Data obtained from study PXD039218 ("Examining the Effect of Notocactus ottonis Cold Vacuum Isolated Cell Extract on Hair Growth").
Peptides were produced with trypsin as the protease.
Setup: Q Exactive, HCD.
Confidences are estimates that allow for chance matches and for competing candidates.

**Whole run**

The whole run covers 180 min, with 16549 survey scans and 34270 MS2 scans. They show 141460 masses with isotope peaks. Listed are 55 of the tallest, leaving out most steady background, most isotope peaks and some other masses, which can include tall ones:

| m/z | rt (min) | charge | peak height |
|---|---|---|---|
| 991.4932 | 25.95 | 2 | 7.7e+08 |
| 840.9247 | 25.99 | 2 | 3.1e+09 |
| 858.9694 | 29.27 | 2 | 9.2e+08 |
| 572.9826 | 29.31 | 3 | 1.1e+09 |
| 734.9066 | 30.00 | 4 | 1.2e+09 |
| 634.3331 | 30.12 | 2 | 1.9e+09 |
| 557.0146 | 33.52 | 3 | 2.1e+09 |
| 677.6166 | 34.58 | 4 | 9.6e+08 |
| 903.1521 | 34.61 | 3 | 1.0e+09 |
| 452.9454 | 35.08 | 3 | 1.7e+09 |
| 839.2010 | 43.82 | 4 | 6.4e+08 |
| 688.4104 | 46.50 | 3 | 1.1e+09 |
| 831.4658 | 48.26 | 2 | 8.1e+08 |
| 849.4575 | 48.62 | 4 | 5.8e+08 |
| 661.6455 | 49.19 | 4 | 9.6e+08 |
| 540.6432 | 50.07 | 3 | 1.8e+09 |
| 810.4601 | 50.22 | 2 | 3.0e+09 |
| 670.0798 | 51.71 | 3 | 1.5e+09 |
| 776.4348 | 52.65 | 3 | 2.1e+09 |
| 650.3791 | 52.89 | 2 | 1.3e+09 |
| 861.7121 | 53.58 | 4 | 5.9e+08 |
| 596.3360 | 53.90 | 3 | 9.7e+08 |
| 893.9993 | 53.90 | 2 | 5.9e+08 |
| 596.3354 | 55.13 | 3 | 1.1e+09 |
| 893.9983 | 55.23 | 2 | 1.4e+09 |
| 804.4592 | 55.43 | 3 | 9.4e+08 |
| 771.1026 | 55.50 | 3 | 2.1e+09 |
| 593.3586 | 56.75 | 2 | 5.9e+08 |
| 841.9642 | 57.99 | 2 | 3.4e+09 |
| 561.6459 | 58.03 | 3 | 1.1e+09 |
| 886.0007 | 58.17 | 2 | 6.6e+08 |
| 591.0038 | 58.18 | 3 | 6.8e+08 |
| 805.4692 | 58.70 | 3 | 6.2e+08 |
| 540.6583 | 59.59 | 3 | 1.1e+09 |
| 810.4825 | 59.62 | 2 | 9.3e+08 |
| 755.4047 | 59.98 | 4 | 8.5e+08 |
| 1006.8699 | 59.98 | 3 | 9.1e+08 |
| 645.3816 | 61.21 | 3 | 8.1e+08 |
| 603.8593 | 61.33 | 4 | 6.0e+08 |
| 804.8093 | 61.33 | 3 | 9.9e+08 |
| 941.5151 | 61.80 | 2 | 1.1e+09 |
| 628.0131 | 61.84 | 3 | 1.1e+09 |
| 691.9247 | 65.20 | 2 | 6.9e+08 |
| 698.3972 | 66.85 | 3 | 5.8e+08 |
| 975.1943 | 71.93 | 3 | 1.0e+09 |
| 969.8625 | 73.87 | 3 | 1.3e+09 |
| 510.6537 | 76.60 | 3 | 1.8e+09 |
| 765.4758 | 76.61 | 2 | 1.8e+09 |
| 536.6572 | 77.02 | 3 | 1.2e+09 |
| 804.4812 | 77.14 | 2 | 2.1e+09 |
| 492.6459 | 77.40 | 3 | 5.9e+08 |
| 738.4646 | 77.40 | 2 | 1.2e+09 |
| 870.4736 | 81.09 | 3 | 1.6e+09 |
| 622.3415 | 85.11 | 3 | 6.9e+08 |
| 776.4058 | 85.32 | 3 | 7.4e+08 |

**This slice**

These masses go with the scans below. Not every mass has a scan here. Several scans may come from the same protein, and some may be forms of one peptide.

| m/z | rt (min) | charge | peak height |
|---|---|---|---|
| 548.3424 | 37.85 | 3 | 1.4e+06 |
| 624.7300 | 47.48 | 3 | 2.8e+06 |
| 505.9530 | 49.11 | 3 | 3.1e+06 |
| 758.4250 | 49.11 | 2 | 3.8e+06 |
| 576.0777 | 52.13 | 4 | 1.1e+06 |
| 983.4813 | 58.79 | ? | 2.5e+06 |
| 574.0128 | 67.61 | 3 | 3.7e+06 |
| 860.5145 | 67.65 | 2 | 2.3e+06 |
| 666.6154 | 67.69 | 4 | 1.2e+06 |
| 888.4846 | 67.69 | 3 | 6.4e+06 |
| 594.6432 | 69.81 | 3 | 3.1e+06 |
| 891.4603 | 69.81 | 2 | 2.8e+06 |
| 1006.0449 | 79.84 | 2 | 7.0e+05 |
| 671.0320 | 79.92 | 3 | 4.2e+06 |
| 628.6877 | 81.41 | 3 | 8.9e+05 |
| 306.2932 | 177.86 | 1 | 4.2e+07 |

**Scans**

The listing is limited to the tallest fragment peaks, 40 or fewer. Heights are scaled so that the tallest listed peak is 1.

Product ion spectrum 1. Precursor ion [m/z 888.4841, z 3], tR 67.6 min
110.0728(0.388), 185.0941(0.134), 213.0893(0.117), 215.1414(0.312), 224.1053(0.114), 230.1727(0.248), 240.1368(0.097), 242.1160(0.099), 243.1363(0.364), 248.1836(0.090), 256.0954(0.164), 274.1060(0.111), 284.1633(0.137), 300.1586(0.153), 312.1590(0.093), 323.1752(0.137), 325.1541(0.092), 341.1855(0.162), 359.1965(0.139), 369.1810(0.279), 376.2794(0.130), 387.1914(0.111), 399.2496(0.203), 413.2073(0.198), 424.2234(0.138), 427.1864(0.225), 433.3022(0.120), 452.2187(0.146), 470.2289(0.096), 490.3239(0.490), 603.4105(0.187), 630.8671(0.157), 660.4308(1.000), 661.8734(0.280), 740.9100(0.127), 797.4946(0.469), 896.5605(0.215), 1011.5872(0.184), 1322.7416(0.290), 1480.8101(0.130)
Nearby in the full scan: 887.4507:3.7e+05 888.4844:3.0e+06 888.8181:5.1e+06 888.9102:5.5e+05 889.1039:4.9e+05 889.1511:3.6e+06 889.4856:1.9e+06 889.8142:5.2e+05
What each peak is: immonium H = 110.0728 | internal PS = 185.0941 | internal PD = 213.0893 | a2 = 215.1414 | internal GPS-H2O = 224.1053 | cleaved tag = 230.1727 | internal GPS = 242.1160 | b2 = 243.1363 | internal EGS-H2O = 256.0954 | internal EGS = 274.1060 | internal PSV = 284.1633 | b3 = 300.1586 | internal PDV = 312.1590 | internal GPSV = 341.1855 | a4 = 359.1965 | b4-H2O = 369.1810 | y1 = 376.2794 | b4 = 387.1914 | y6²⁺ = 399.2496 | internal PSVE = 413.2073 | internal PDVD = 427.1864 | y2 = 433.3022 | y3 = 490.3239 | y4 = 603.4105 | y5 = 660.4308 | y11²⁺ = 661.8734 | y13²⁺ = 740.9100 | y6 = 797.4946 | y7 = 896.5605 | y8 = 1011.5872 | y11 = 1322.7416 | y13 = 1480.8101
Leading candidate: IEGSITGPSVEIGTPDVDVHGLGGK(tmt), probability 99%
Source protein: AHNAK nucleoprotein (Ahnak, E9Q616, Mus musculus)

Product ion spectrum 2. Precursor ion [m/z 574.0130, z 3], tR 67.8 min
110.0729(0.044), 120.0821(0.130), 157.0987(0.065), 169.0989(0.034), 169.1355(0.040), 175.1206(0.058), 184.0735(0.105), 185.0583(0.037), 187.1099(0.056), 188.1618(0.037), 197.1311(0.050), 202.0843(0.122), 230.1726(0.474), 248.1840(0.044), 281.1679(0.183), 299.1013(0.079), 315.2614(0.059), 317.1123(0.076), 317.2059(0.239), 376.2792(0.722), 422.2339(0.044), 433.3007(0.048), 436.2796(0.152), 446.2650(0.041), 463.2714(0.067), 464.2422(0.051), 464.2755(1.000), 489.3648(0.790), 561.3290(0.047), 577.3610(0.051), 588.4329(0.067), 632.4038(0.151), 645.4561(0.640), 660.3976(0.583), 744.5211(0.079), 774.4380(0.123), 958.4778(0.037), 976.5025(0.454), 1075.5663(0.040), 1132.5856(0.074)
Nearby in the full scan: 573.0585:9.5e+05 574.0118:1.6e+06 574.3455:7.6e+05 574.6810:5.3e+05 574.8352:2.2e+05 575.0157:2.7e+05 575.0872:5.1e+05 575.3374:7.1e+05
What each peak is: immonium F = 120.0821 | internal VG = 157.0987 | internal PV-CO = 169.1355 | internal NS-H2O = 184.0735 | internal PV = 197.1311 | internal NS = 202.0843 | cleaved tag = 230.1726 | internal NSD-H2O = 299.1013 | internal NSD = 317.1123 | b1 = 317.2059 | y1 = 376.2792 | a2 = 436.2796 | b2-H2O = 446.2650 | b2 = 464.2755 | y2 = 489.3648 | b3 = 561.3290 | y3 = 588.4329 | a4 = 632.4038 | y4 = 645.4561 | b4 = 660.3976 | y5 = 744.5211 | b5 = 774.4380 | b7 = 976.5025 | b8 = 1075.5663 | b9 = 1132.5856
Leading candidate: (tmt)-SFPVNSDVGVLK(tmt), probability 99%
Source protein: Coatomer subunit delta (Arcn1, Q5XJY5, Mus musculus)

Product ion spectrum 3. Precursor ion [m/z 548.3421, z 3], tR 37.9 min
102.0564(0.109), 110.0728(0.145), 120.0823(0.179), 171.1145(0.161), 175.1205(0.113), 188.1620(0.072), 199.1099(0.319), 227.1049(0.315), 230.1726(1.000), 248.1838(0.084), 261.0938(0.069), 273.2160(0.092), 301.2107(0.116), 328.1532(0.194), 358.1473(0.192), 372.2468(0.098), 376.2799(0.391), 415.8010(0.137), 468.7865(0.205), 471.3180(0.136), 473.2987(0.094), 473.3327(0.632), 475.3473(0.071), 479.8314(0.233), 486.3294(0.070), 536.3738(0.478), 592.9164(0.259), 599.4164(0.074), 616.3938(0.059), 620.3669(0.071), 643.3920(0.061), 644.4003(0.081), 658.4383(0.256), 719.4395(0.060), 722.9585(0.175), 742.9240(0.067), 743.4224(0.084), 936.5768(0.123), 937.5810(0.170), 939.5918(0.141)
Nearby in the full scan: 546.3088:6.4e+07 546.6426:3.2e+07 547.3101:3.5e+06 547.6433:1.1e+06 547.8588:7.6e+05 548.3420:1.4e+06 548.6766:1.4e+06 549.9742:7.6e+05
What each peak is: immonium E = 102.0564 | a2 = 171.1145 | b2 = 199.1099 | internal PE = 227.1049 | cleaved tag = 230.1726 | internal EM = 261.0938 | b3 = 328.1532 | internal PEM = 358.1473 | y1 = 376.2799 | y3²⁺ = 415.8010 | y4-NH3²⁺ = 471.3180 | y2 = 473.3327 | y4²⁺ = 479.8314 | internal QK(tmt) = 486.3294 | y5²⁺ = 536.3738 | y6²⁺ = 592.9164 | internal IQK(tmt) = 599.4164 | y7²⁺ = 658.4383 | y8²⁺ = 722.9585
Leading candidate: TPEMIIQK(tmt)PK(tmt), probability 99%
Source protein: AHNAK nucleoprotein (Ahnak, E9Q616, Mus musculus)

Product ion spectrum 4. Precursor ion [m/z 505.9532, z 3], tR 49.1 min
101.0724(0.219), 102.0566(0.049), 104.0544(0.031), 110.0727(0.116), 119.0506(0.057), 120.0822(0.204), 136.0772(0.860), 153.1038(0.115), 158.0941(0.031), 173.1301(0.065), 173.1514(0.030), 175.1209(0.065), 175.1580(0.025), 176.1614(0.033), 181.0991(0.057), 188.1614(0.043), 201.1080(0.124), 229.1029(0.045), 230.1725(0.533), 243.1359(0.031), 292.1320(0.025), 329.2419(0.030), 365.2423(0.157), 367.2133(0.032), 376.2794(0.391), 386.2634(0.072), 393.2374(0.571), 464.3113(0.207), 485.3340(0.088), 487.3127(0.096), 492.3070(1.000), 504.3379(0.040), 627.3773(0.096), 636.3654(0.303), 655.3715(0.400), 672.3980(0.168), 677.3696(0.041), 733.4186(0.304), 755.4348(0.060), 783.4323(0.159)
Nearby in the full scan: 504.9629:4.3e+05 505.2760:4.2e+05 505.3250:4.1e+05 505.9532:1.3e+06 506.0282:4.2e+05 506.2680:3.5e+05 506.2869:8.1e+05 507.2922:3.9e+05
What each peak is: immonium Q = 101.0724 | immonium E = 102.0566 | immonium M = 104.0544 | immonium Y = 136.0772 | internal PM-CO = 201.1080 | internal PM = 229.1029 | cleaved tag = 230.1725 | internal YQ = 292.1320 | a1 = 365.2423 | y4²⁺ = 367.2133 | y1 = 376.2794 | b1 = 393.2374 | a2 = 464.3113 | y2-H2O = 487.3127 | b2 = 492.3070 | a3 = 627.3773 | y3 = 636.3654 | b3 = 655.3715 | y4 = 733.4186 | a4 = 755.4348 | b4 = 783.4323
Leading candidate: (tmt)-YVYQPMEK(tmt), probability 99%
Source protein: Coatomer subunit delta (Arcn1, Q5XJY5, Mus musculus)

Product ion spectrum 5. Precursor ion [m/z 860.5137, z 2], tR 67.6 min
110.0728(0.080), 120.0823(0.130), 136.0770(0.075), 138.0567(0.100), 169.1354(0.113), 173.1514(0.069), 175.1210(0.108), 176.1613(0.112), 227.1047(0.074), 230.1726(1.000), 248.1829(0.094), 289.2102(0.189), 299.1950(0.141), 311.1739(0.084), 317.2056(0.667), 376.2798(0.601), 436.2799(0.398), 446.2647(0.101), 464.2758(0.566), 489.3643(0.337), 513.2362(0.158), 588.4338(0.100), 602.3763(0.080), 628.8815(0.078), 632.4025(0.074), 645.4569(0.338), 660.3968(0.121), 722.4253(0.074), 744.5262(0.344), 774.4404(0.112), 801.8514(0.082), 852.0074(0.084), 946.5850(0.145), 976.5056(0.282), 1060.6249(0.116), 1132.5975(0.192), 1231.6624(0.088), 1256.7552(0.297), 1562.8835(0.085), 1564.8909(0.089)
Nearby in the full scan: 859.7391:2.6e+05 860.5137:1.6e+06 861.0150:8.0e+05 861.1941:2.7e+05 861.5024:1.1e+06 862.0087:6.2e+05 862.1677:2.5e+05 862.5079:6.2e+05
Same neutral mass as scan 2, at another charge and at about the same time. Shared peaks include scan 2's b5, b7, b9, y1, y2, y3, y4 and y5.
What each peak is: immonium F = 120.0823 | cleaved tag = 230.1726 | a1 = 289.2102 | internal PVN = 311.1739 | b1 = 317.2056 | y1 = 376.2798 | a2 = 436.2799 | b2-H2O = 446.2647 | b2 = 464.2758 | y2 = 489.3643 | internal PVNSD = 513.2362 | y3 = 588.4338 | y10²⁺ = 628.8815 | a4 = 632.4025 | y4 = 645.4569 | b4 = 660.3968 | y5 = 744.5262 | b5 = 774.4404 | prec-NH3²⁺ = 852.0074 | y7 = 946.5850 | b7 = 976.5056 | y8 = 1060.6249 | b9 = 1132.5975 | b10 = 1231.6624 | y10 = 1256.7552
Leading candidate: (tmt)-SFPVNSDVGVLK(tmt), probability 99%
Source protein: Coatomer subunit delta (Arcn1, Q5XJY5, Mus musculus)

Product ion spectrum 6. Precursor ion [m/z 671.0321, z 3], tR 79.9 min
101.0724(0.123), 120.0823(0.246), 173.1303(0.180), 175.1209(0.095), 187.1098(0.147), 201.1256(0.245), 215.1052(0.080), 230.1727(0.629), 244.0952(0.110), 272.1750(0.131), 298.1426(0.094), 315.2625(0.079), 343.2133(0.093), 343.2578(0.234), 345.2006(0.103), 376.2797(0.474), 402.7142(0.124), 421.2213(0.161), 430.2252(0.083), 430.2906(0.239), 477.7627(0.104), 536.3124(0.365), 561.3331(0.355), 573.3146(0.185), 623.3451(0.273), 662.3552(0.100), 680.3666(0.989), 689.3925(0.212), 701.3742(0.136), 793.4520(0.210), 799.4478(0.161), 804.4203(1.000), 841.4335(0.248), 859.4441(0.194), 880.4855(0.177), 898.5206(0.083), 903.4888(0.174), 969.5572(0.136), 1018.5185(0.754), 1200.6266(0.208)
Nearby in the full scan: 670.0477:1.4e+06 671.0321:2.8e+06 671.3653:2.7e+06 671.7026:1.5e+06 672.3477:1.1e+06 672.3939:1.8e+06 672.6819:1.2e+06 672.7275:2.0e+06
What each peak is: immonium Q = 101.0724 | internal LS-CO = 173.1303 | internal DV-CO = 187.1098 | internal LS = 201.1256 | internal DV = 215.1052 | cleaved tag = 230.1727 | internal QD = 244.0952 | a1 = 315.2625 | b1 = 343.2578 | y1 = 376.2797 | b2 = 430.2906 | y2 = 536.3124 | b3 = 561.3331 | y3 = 623.3451 | y4-H2O = 662.3552 | y4 = 680.3666 | b4 = 689.3925 | y5 = 793.4520 | b5 = 804.4203 | y6 = 880.4855 | b6 = 903.4888 | b7 = 1018.5185 | b9-H2O = 1200.6266
Leading candidate: (tmt)-ISMQDVDLSLGSC(cam)K(tmt), probability 99%
Source protein: AHNAK nucleoprotein (Ahnak, E9Q616, Mus musculus)

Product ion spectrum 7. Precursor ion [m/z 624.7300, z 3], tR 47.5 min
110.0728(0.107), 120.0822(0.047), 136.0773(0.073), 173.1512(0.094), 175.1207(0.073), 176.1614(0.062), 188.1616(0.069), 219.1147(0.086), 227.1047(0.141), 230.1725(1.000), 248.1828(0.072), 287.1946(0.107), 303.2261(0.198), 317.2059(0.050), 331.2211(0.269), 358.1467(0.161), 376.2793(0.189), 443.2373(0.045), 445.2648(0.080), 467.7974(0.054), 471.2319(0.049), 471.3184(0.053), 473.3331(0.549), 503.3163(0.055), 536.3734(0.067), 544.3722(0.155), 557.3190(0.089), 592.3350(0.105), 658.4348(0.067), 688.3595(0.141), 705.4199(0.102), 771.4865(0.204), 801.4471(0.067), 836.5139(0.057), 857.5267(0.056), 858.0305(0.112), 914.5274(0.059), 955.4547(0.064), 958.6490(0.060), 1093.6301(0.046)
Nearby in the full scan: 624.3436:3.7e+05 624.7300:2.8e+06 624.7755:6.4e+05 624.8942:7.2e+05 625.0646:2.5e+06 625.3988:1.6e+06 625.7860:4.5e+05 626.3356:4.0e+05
Against scan 3, this peptide measures about 229.16 Da heavier. Recurring here: that scan's y1, y2, y5²⁺ and y7²⁺. Moved by the same mass: that scan's b3 to 557.3190.
What each peak is: cleaved tag = 230.1725 | a1 = 303.2261 | b1 = 331.2211 | internal PEM = 358.1467 | y1 = 376.2793 | internal PEMI = 471.2319 | y4-NH3²⁺ = 471.3184 | y2 = 473.3331 | y5²⁺ = 536.3734 | b3 = 557.3190 | y7²⁺ = 658.4348 | b4 = 688.3595 | y9²⁺ = 771.4865 | b5 = 801.4471 | b6 = 914.5274 | y4 = 958.6490
Leading candidate: (tmt)-TPEMIIQK(tmt)PK(tmt), probability 99%
Source protein: AHNAK nucleoprotein (Ahnak, E9Q616, Mus musculus)

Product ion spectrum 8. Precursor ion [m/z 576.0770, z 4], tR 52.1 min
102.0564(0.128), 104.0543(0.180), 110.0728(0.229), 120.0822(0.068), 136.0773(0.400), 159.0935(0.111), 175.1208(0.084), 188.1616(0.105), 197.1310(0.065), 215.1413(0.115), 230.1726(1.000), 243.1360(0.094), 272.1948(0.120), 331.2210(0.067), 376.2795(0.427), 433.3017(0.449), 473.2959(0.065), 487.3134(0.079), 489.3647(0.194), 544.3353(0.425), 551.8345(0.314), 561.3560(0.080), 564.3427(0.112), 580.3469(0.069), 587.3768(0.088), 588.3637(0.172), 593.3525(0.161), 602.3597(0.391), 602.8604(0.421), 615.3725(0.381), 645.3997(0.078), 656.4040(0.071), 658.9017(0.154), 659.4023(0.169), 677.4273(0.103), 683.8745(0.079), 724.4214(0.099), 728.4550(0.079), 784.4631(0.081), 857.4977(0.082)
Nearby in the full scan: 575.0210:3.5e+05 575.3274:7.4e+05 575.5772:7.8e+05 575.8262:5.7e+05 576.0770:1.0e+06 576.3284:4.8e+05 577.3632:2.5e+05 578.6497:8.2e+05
What each peak is: immonium E = 102.0564 | immonium M = 104.0543 | cleaved tag = 230.1726 | y1 = 376.2795 | y2 = 433.3017 | b5²⁺ = 487.3134 | b6²⁺ = 551.8345 | y3 = 564.3427 | b7-H2O²⁺ = 593.3525 | b7²⁺ = 602.3597 | b7²⁺ 13C = 602.8604 | b8²⁺ = 658.9017 | b8²⁺ 13C = 659.4023 | b9²⁺ = 724.4214
Leading candidate: (tmt)-LK(tmt)SEGETIMSSNMGK(tmt) isolated at M+2, probability 98%
Source protein: Coatomer subunit delta (Arcn1, Q5XJY5, Mus musculus)

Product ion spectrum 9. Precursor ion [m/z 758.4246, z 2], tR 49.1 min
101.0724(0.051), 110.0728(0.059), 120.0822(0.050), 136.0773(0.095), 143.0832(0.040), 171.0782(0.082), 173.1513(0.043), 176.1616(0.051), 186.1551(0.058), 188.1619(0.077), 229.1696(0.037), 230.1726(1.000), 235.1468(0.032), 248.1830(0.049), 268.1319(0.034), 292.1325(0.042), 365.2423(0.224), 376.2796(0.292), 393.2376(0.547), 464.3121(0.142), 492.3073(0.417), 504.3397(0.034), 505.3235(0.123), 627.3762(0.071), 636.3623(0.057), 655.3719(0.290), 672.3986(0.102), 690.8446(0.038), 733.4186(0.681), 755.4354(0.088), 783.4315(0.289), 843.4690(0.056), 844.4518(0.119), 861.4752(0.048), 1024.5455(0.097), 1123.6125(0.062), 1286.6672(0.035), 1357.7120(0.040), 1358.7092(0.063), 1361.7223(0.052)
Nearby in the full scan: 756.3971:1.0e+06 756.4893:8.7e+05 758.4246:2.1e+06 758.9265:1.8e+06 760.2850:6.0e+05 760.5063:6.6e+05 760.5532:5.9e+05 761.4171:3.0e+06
Same neutral mass as scan 4, at another charge and at about the same time. Shared peaks include that scan's b1, b2, b3, b4, y1, y3 and y4.
What each peak is: immonium Q = 101.0724 | immonium Y = 136.0773 | cleaved tag = 230.1726 | internal YQ = 292.1325 | a1 = 365.2423 | y1 = 376.2796 | b1 = 393.2376 | a2 = 464.3121 | b2 = 492.3073 | y2 = 505.3235 | a3 = 627.3762 | y3 = 636.3623 | b3 = 655.3719 | y4 = 733.4186 | a4 = 755.4354 | b4 = 783.4315 | y5-H2O = 843.4690 | y5-NH3 = 844.4518 | y5 = 861.4752 | y6 = 1024.5455 | y7 = 1123.6125
Leading candidate: (tmt)-YVYQPMEK(tmt), probability 99%
Source protein: Coatomer subunit delta (Arcn1, Q5XJY5, Mus musculus)

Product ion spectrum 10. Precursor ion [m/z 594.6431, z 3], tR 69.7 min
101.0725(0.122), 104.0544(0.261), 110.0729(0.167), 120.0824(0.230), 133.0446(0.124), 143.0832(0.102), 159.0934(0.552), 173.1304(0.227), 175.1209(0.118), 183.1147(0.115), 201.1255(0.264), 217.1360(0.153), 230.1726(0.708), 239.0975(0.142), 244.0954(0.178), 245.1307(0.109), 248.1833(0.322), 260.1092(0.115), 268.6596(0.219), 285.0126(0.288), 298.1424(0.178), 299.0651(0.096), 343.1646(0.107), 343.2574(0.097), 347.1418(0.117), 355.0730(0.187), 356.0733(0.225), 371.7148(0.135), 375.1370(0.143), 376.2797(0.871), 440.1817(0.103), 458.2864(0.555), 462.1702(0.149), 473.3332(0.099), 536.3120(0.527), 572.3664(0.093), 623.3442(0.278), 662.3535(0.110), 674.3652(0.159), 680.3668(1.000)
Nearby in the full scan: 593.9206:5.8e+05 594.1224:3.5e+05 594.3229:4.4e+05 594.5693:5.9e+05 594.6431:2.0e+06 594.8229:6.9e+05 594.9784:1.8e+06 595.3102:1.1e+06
Compared with scan 6, the neutral mass is about 229.17 Da lighter. Recurring here: that scan's y1, y2, y3 and y4. Shifted by that mass: that scan's b2 to 201.1255.
What each peak is: immonium Q = 101.0725 | immonium M = 104.0544 | immonium C(cam) = 133.0446 | a2 = 173.1304 | b2-H2O = 183.1147 | b2 = 201.1255 | cleaved tag = 230.1726 | y2²⁺ = 268.6596 | internal QDV = 343.1646 | internal SMQ = 347.1418 | internal MQD = 375.1370 | y1 = 376.2797 | internal SMQD = 462.1702 | y2 = 536.3120 | y3 = 623.3442 | y4-H2O = 662.3535 | y4 = 680.3668
Leading candidate: ISMQDVDLSLGSC(cam)K(tmt), probability 90%
Source protein: AHNAK nucleoprotein (Ahnak, E9Q616, Mus musculus)

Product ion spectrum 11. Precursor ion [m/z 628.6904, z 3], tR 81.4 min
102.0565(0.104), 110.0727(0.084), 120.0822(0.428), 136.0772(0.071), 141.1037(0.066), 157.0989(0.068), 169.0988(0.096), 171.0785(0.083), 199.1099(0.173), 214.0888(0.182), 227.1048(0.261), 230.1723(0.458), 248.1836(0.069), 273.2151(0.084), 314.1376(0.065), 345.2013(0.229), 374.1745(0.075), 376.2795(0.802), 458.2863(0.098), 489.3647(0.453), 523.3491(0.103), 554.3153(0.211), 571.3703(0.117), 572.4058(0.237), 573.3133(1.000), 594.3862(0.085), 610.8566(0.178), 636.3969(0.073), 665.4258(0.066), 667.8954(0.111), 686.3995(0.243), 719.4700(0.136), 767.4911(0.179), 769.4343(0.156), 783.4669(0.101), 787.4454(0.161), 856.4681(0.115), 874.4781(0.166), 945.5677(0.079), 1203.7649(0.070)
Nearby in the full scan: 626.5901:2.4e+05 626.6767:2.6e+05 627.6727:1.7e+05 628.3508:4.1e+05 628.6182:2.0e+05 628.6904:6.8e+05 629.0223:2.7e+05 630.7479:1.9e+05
What each peak is: immonium E = 102.0565 | immonium F = 120.0822 | internal PE-CO = 199.1099 | internal PE = 227.1048 | cleaved tag = 230.1723 | internal SPE = 314.1376 | b1 = 345.2013 | internal PEF = 374.1745 | y1 = 376.2795 | b2 = 458.2863 | y2 = 489.3647 | y3-CH4SO = 572.4058 | b3 = 573.3133 | y3 = 636.3969 | b4 = 686.3995 | y4-CH4SO = 719.4700 | b5-H2O = 769.4343 | y4 = 783.4669 | b5 = 787.4454 | b6-H2O = 856.4681 | b6 = 874.4781 | y6-CH4SO = 945.5677
Leading candidate: (tmt)-DIDITSPEFM(ox)IK(tmt) isolated at M+1, probability 90%
Source protein: AHNAK nucleoprotein (Ahnak, E9Q616, Mus musculus)

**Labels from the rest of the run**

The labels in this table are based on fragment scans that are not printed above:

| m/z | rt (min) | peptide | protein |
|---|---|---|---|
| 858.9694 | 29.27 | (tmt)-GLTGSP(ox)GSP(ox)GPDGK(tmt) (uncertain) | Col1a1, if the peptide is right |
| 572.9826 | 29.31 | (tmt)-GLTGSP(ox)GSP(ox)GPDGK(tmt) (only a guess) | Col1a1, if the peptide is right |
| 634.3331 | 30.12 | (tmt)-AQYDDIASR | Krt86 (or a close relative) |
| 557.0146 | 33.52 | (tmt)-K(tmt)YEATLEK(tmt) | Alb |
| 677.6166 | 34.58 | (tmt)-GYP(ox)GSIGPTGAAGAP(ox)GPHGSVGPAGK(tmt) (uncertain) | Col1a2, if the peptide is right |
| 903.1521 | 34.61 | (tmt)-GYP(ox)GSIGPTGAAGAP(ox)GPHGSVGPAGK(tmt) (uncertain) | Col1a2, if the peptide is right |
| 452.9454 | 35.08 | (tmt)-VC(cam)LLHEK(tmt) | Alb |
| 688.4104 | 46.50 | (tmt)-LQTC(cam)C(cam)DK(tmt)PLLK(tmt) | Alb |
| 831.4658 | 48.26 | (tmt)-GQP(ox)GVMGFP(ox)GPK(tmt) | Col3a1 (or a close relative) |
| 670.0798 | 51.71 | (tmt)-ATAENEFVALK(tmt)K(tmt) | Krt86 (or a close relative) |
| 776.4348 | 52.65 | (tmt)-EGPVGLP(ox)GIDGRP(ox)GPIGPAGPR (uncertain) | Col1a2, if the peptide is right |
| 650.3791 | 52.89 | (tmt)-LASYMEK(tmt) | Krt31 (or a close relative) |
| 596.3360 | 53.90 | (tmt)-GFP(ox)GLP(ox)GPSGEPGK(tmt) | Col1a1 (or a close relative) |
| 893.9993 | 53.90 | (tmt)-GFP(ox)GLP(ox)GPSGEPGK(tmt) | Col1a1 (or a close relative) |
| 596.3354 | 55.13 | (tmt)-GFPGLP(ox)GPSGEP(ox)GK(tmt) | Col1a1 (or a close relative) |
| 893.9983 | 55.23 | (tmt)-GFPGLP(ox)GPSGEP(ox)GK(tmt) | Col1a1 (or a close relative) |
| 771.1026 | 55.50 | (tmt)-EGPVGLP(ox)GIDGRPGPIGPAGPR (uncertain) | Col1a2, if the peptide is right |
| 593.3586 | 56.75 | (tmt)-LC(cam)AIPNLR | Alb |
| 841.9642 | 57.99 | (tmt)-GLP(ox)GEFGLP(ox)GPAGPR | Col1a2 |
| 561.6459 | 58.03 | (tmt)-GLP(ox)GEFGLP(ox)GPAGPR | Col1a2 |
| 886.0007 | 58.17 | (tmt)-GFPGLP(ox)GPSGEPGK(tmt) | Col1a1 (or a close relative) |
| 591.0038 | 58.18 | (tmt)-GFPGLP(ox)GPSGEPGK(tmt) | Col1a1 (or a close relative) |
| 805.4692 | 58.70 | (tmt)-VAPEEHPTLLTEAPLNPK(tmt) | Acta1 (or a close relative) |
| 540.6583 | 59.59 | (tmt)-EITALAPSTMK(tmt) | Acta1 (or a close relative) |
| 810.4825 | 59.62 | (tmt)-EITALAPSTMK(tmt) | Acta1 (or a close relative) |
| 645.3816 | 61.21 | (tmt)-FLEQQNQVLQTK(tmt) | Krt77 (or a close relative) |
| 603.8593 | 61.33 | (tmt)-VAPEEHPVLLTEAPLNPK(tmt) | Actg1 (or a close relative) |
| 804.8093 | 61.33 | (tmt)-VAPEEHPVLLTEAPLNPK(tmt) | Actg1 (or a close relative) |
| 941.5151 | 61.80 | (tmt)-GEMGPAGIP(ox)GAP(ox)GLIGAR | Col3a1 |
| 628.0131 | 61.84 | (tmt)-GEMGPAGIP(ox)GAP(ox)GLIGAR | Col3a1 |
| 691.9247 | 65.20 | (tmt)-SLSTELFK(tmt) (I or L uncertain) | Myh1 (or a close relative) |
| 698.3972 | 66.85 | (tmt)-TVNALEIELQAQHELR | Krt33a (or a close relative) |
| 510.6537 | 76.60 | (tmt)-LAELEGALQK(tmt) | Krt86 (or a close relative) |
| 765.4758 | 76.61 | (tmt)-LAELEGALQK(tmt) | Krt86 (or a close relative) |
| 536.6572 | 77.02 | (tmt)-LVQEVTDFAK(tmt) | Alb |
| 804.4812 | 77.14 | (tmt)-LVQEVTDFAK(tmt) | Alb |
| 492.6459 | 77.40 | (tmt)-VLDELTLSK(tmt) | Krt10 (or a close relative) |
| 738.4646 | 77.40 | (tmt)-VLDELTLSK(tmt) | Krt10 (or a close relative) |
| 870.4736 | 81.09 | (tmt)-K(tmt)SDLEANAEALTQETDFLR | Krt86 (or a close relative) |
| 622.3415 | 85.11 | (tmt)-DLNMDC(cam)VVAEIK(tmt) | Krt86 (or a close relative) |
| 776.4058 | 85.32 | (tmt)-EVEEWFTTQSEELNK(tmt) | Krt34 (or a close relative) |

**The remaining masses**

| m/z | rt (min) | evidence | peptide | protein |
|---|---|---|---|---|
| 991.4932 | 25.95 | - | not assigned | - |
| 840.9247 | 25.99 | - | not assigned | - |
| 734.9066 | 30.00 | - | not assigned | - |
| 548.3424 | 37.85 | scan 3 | TPEMIIQK(tmt)PK(tmt) | Ahnak |
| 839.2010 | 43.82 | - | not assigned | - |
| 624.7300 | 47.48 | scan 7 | (tmt)-TPEMIIQK(tmt)PK(tmt) | Ahnak |
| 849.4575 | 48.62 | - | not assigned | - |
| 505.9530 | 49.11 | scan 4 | (tmt)-YVYQPMEK(tmt) | Arcn1 |
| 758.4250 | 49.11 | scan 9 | (tmt)-YVYQPMEK(tmt) | Arcn1 |
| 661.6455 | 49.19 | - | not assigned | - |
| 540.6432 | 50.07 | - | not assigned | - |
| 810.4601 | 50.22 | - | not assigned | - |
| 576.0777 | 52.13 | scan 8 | (tmt)-LK(tmt)SEGETIMSSNMGK(tmt) isolated at M+2 | Arcn1 |
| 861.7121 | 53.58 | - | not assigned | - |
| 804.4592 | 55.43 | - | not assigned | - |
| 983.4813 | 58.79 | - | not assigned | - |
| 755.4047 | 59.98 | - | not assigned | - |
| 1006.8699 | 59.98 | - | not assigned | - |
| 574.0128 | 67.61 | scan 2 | (tmt)-SFPVNSDVGVLK(tmt) | Arcn1 |
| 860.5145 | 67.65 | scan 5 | (tmt)-SFPVNSDVGVLK(tmt) | Arcn1 |
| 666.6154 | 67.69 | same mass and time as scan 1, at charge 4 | IEGSITGPSVEIGTPDVDVHGLGGK(tmt) | Ahnak |
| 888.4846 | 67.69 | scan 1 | IEGSITGPSVEIGTPDVDVHGLGGK(tmt) | Ahnak |
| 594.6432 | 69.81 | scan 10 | ISMQDVDLSLGSC(cam)K(tmt) | Ahnak |
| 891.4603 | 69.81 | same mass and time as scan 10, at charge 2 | ISMQDVDLSLGSC(cam)K(tmt) | Ahnak |
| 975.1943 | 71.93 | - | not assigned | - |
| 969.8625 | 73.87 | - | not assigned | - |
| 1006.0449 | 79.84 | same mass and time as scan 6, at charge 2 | (tmt)-ISMQDVDLSLGSC(cam)K(tmt) | Ahnak |
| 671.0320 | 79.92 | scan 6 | (tmt)-ISMQDVDLSLGSC(cam)K(tmt) | Ahnak |
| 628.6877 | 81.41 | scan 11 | (tmt)-DIDITSPEFM(ox)IK(tmt) isolated at M+1 | Ahnak |
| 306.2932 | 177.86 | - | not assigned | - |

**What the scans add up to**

- Scans 1, 3, 6, 7, 10 and 11: 4 peptides of AHNAK nucleoprotein (Ahnak, E9Q616, Mus musculus). These scans cover residues 173-184, 410-434 and 496-519 of its 5656 residues.
- Scans 2, 4, 5, 8 and 9: 3 peptides of Coatomer subunit delta (Arcn1, Q5XJY5, Mus musculus). These scans cover residues 56-63, 242-256 and 352-363 of its 511 residues.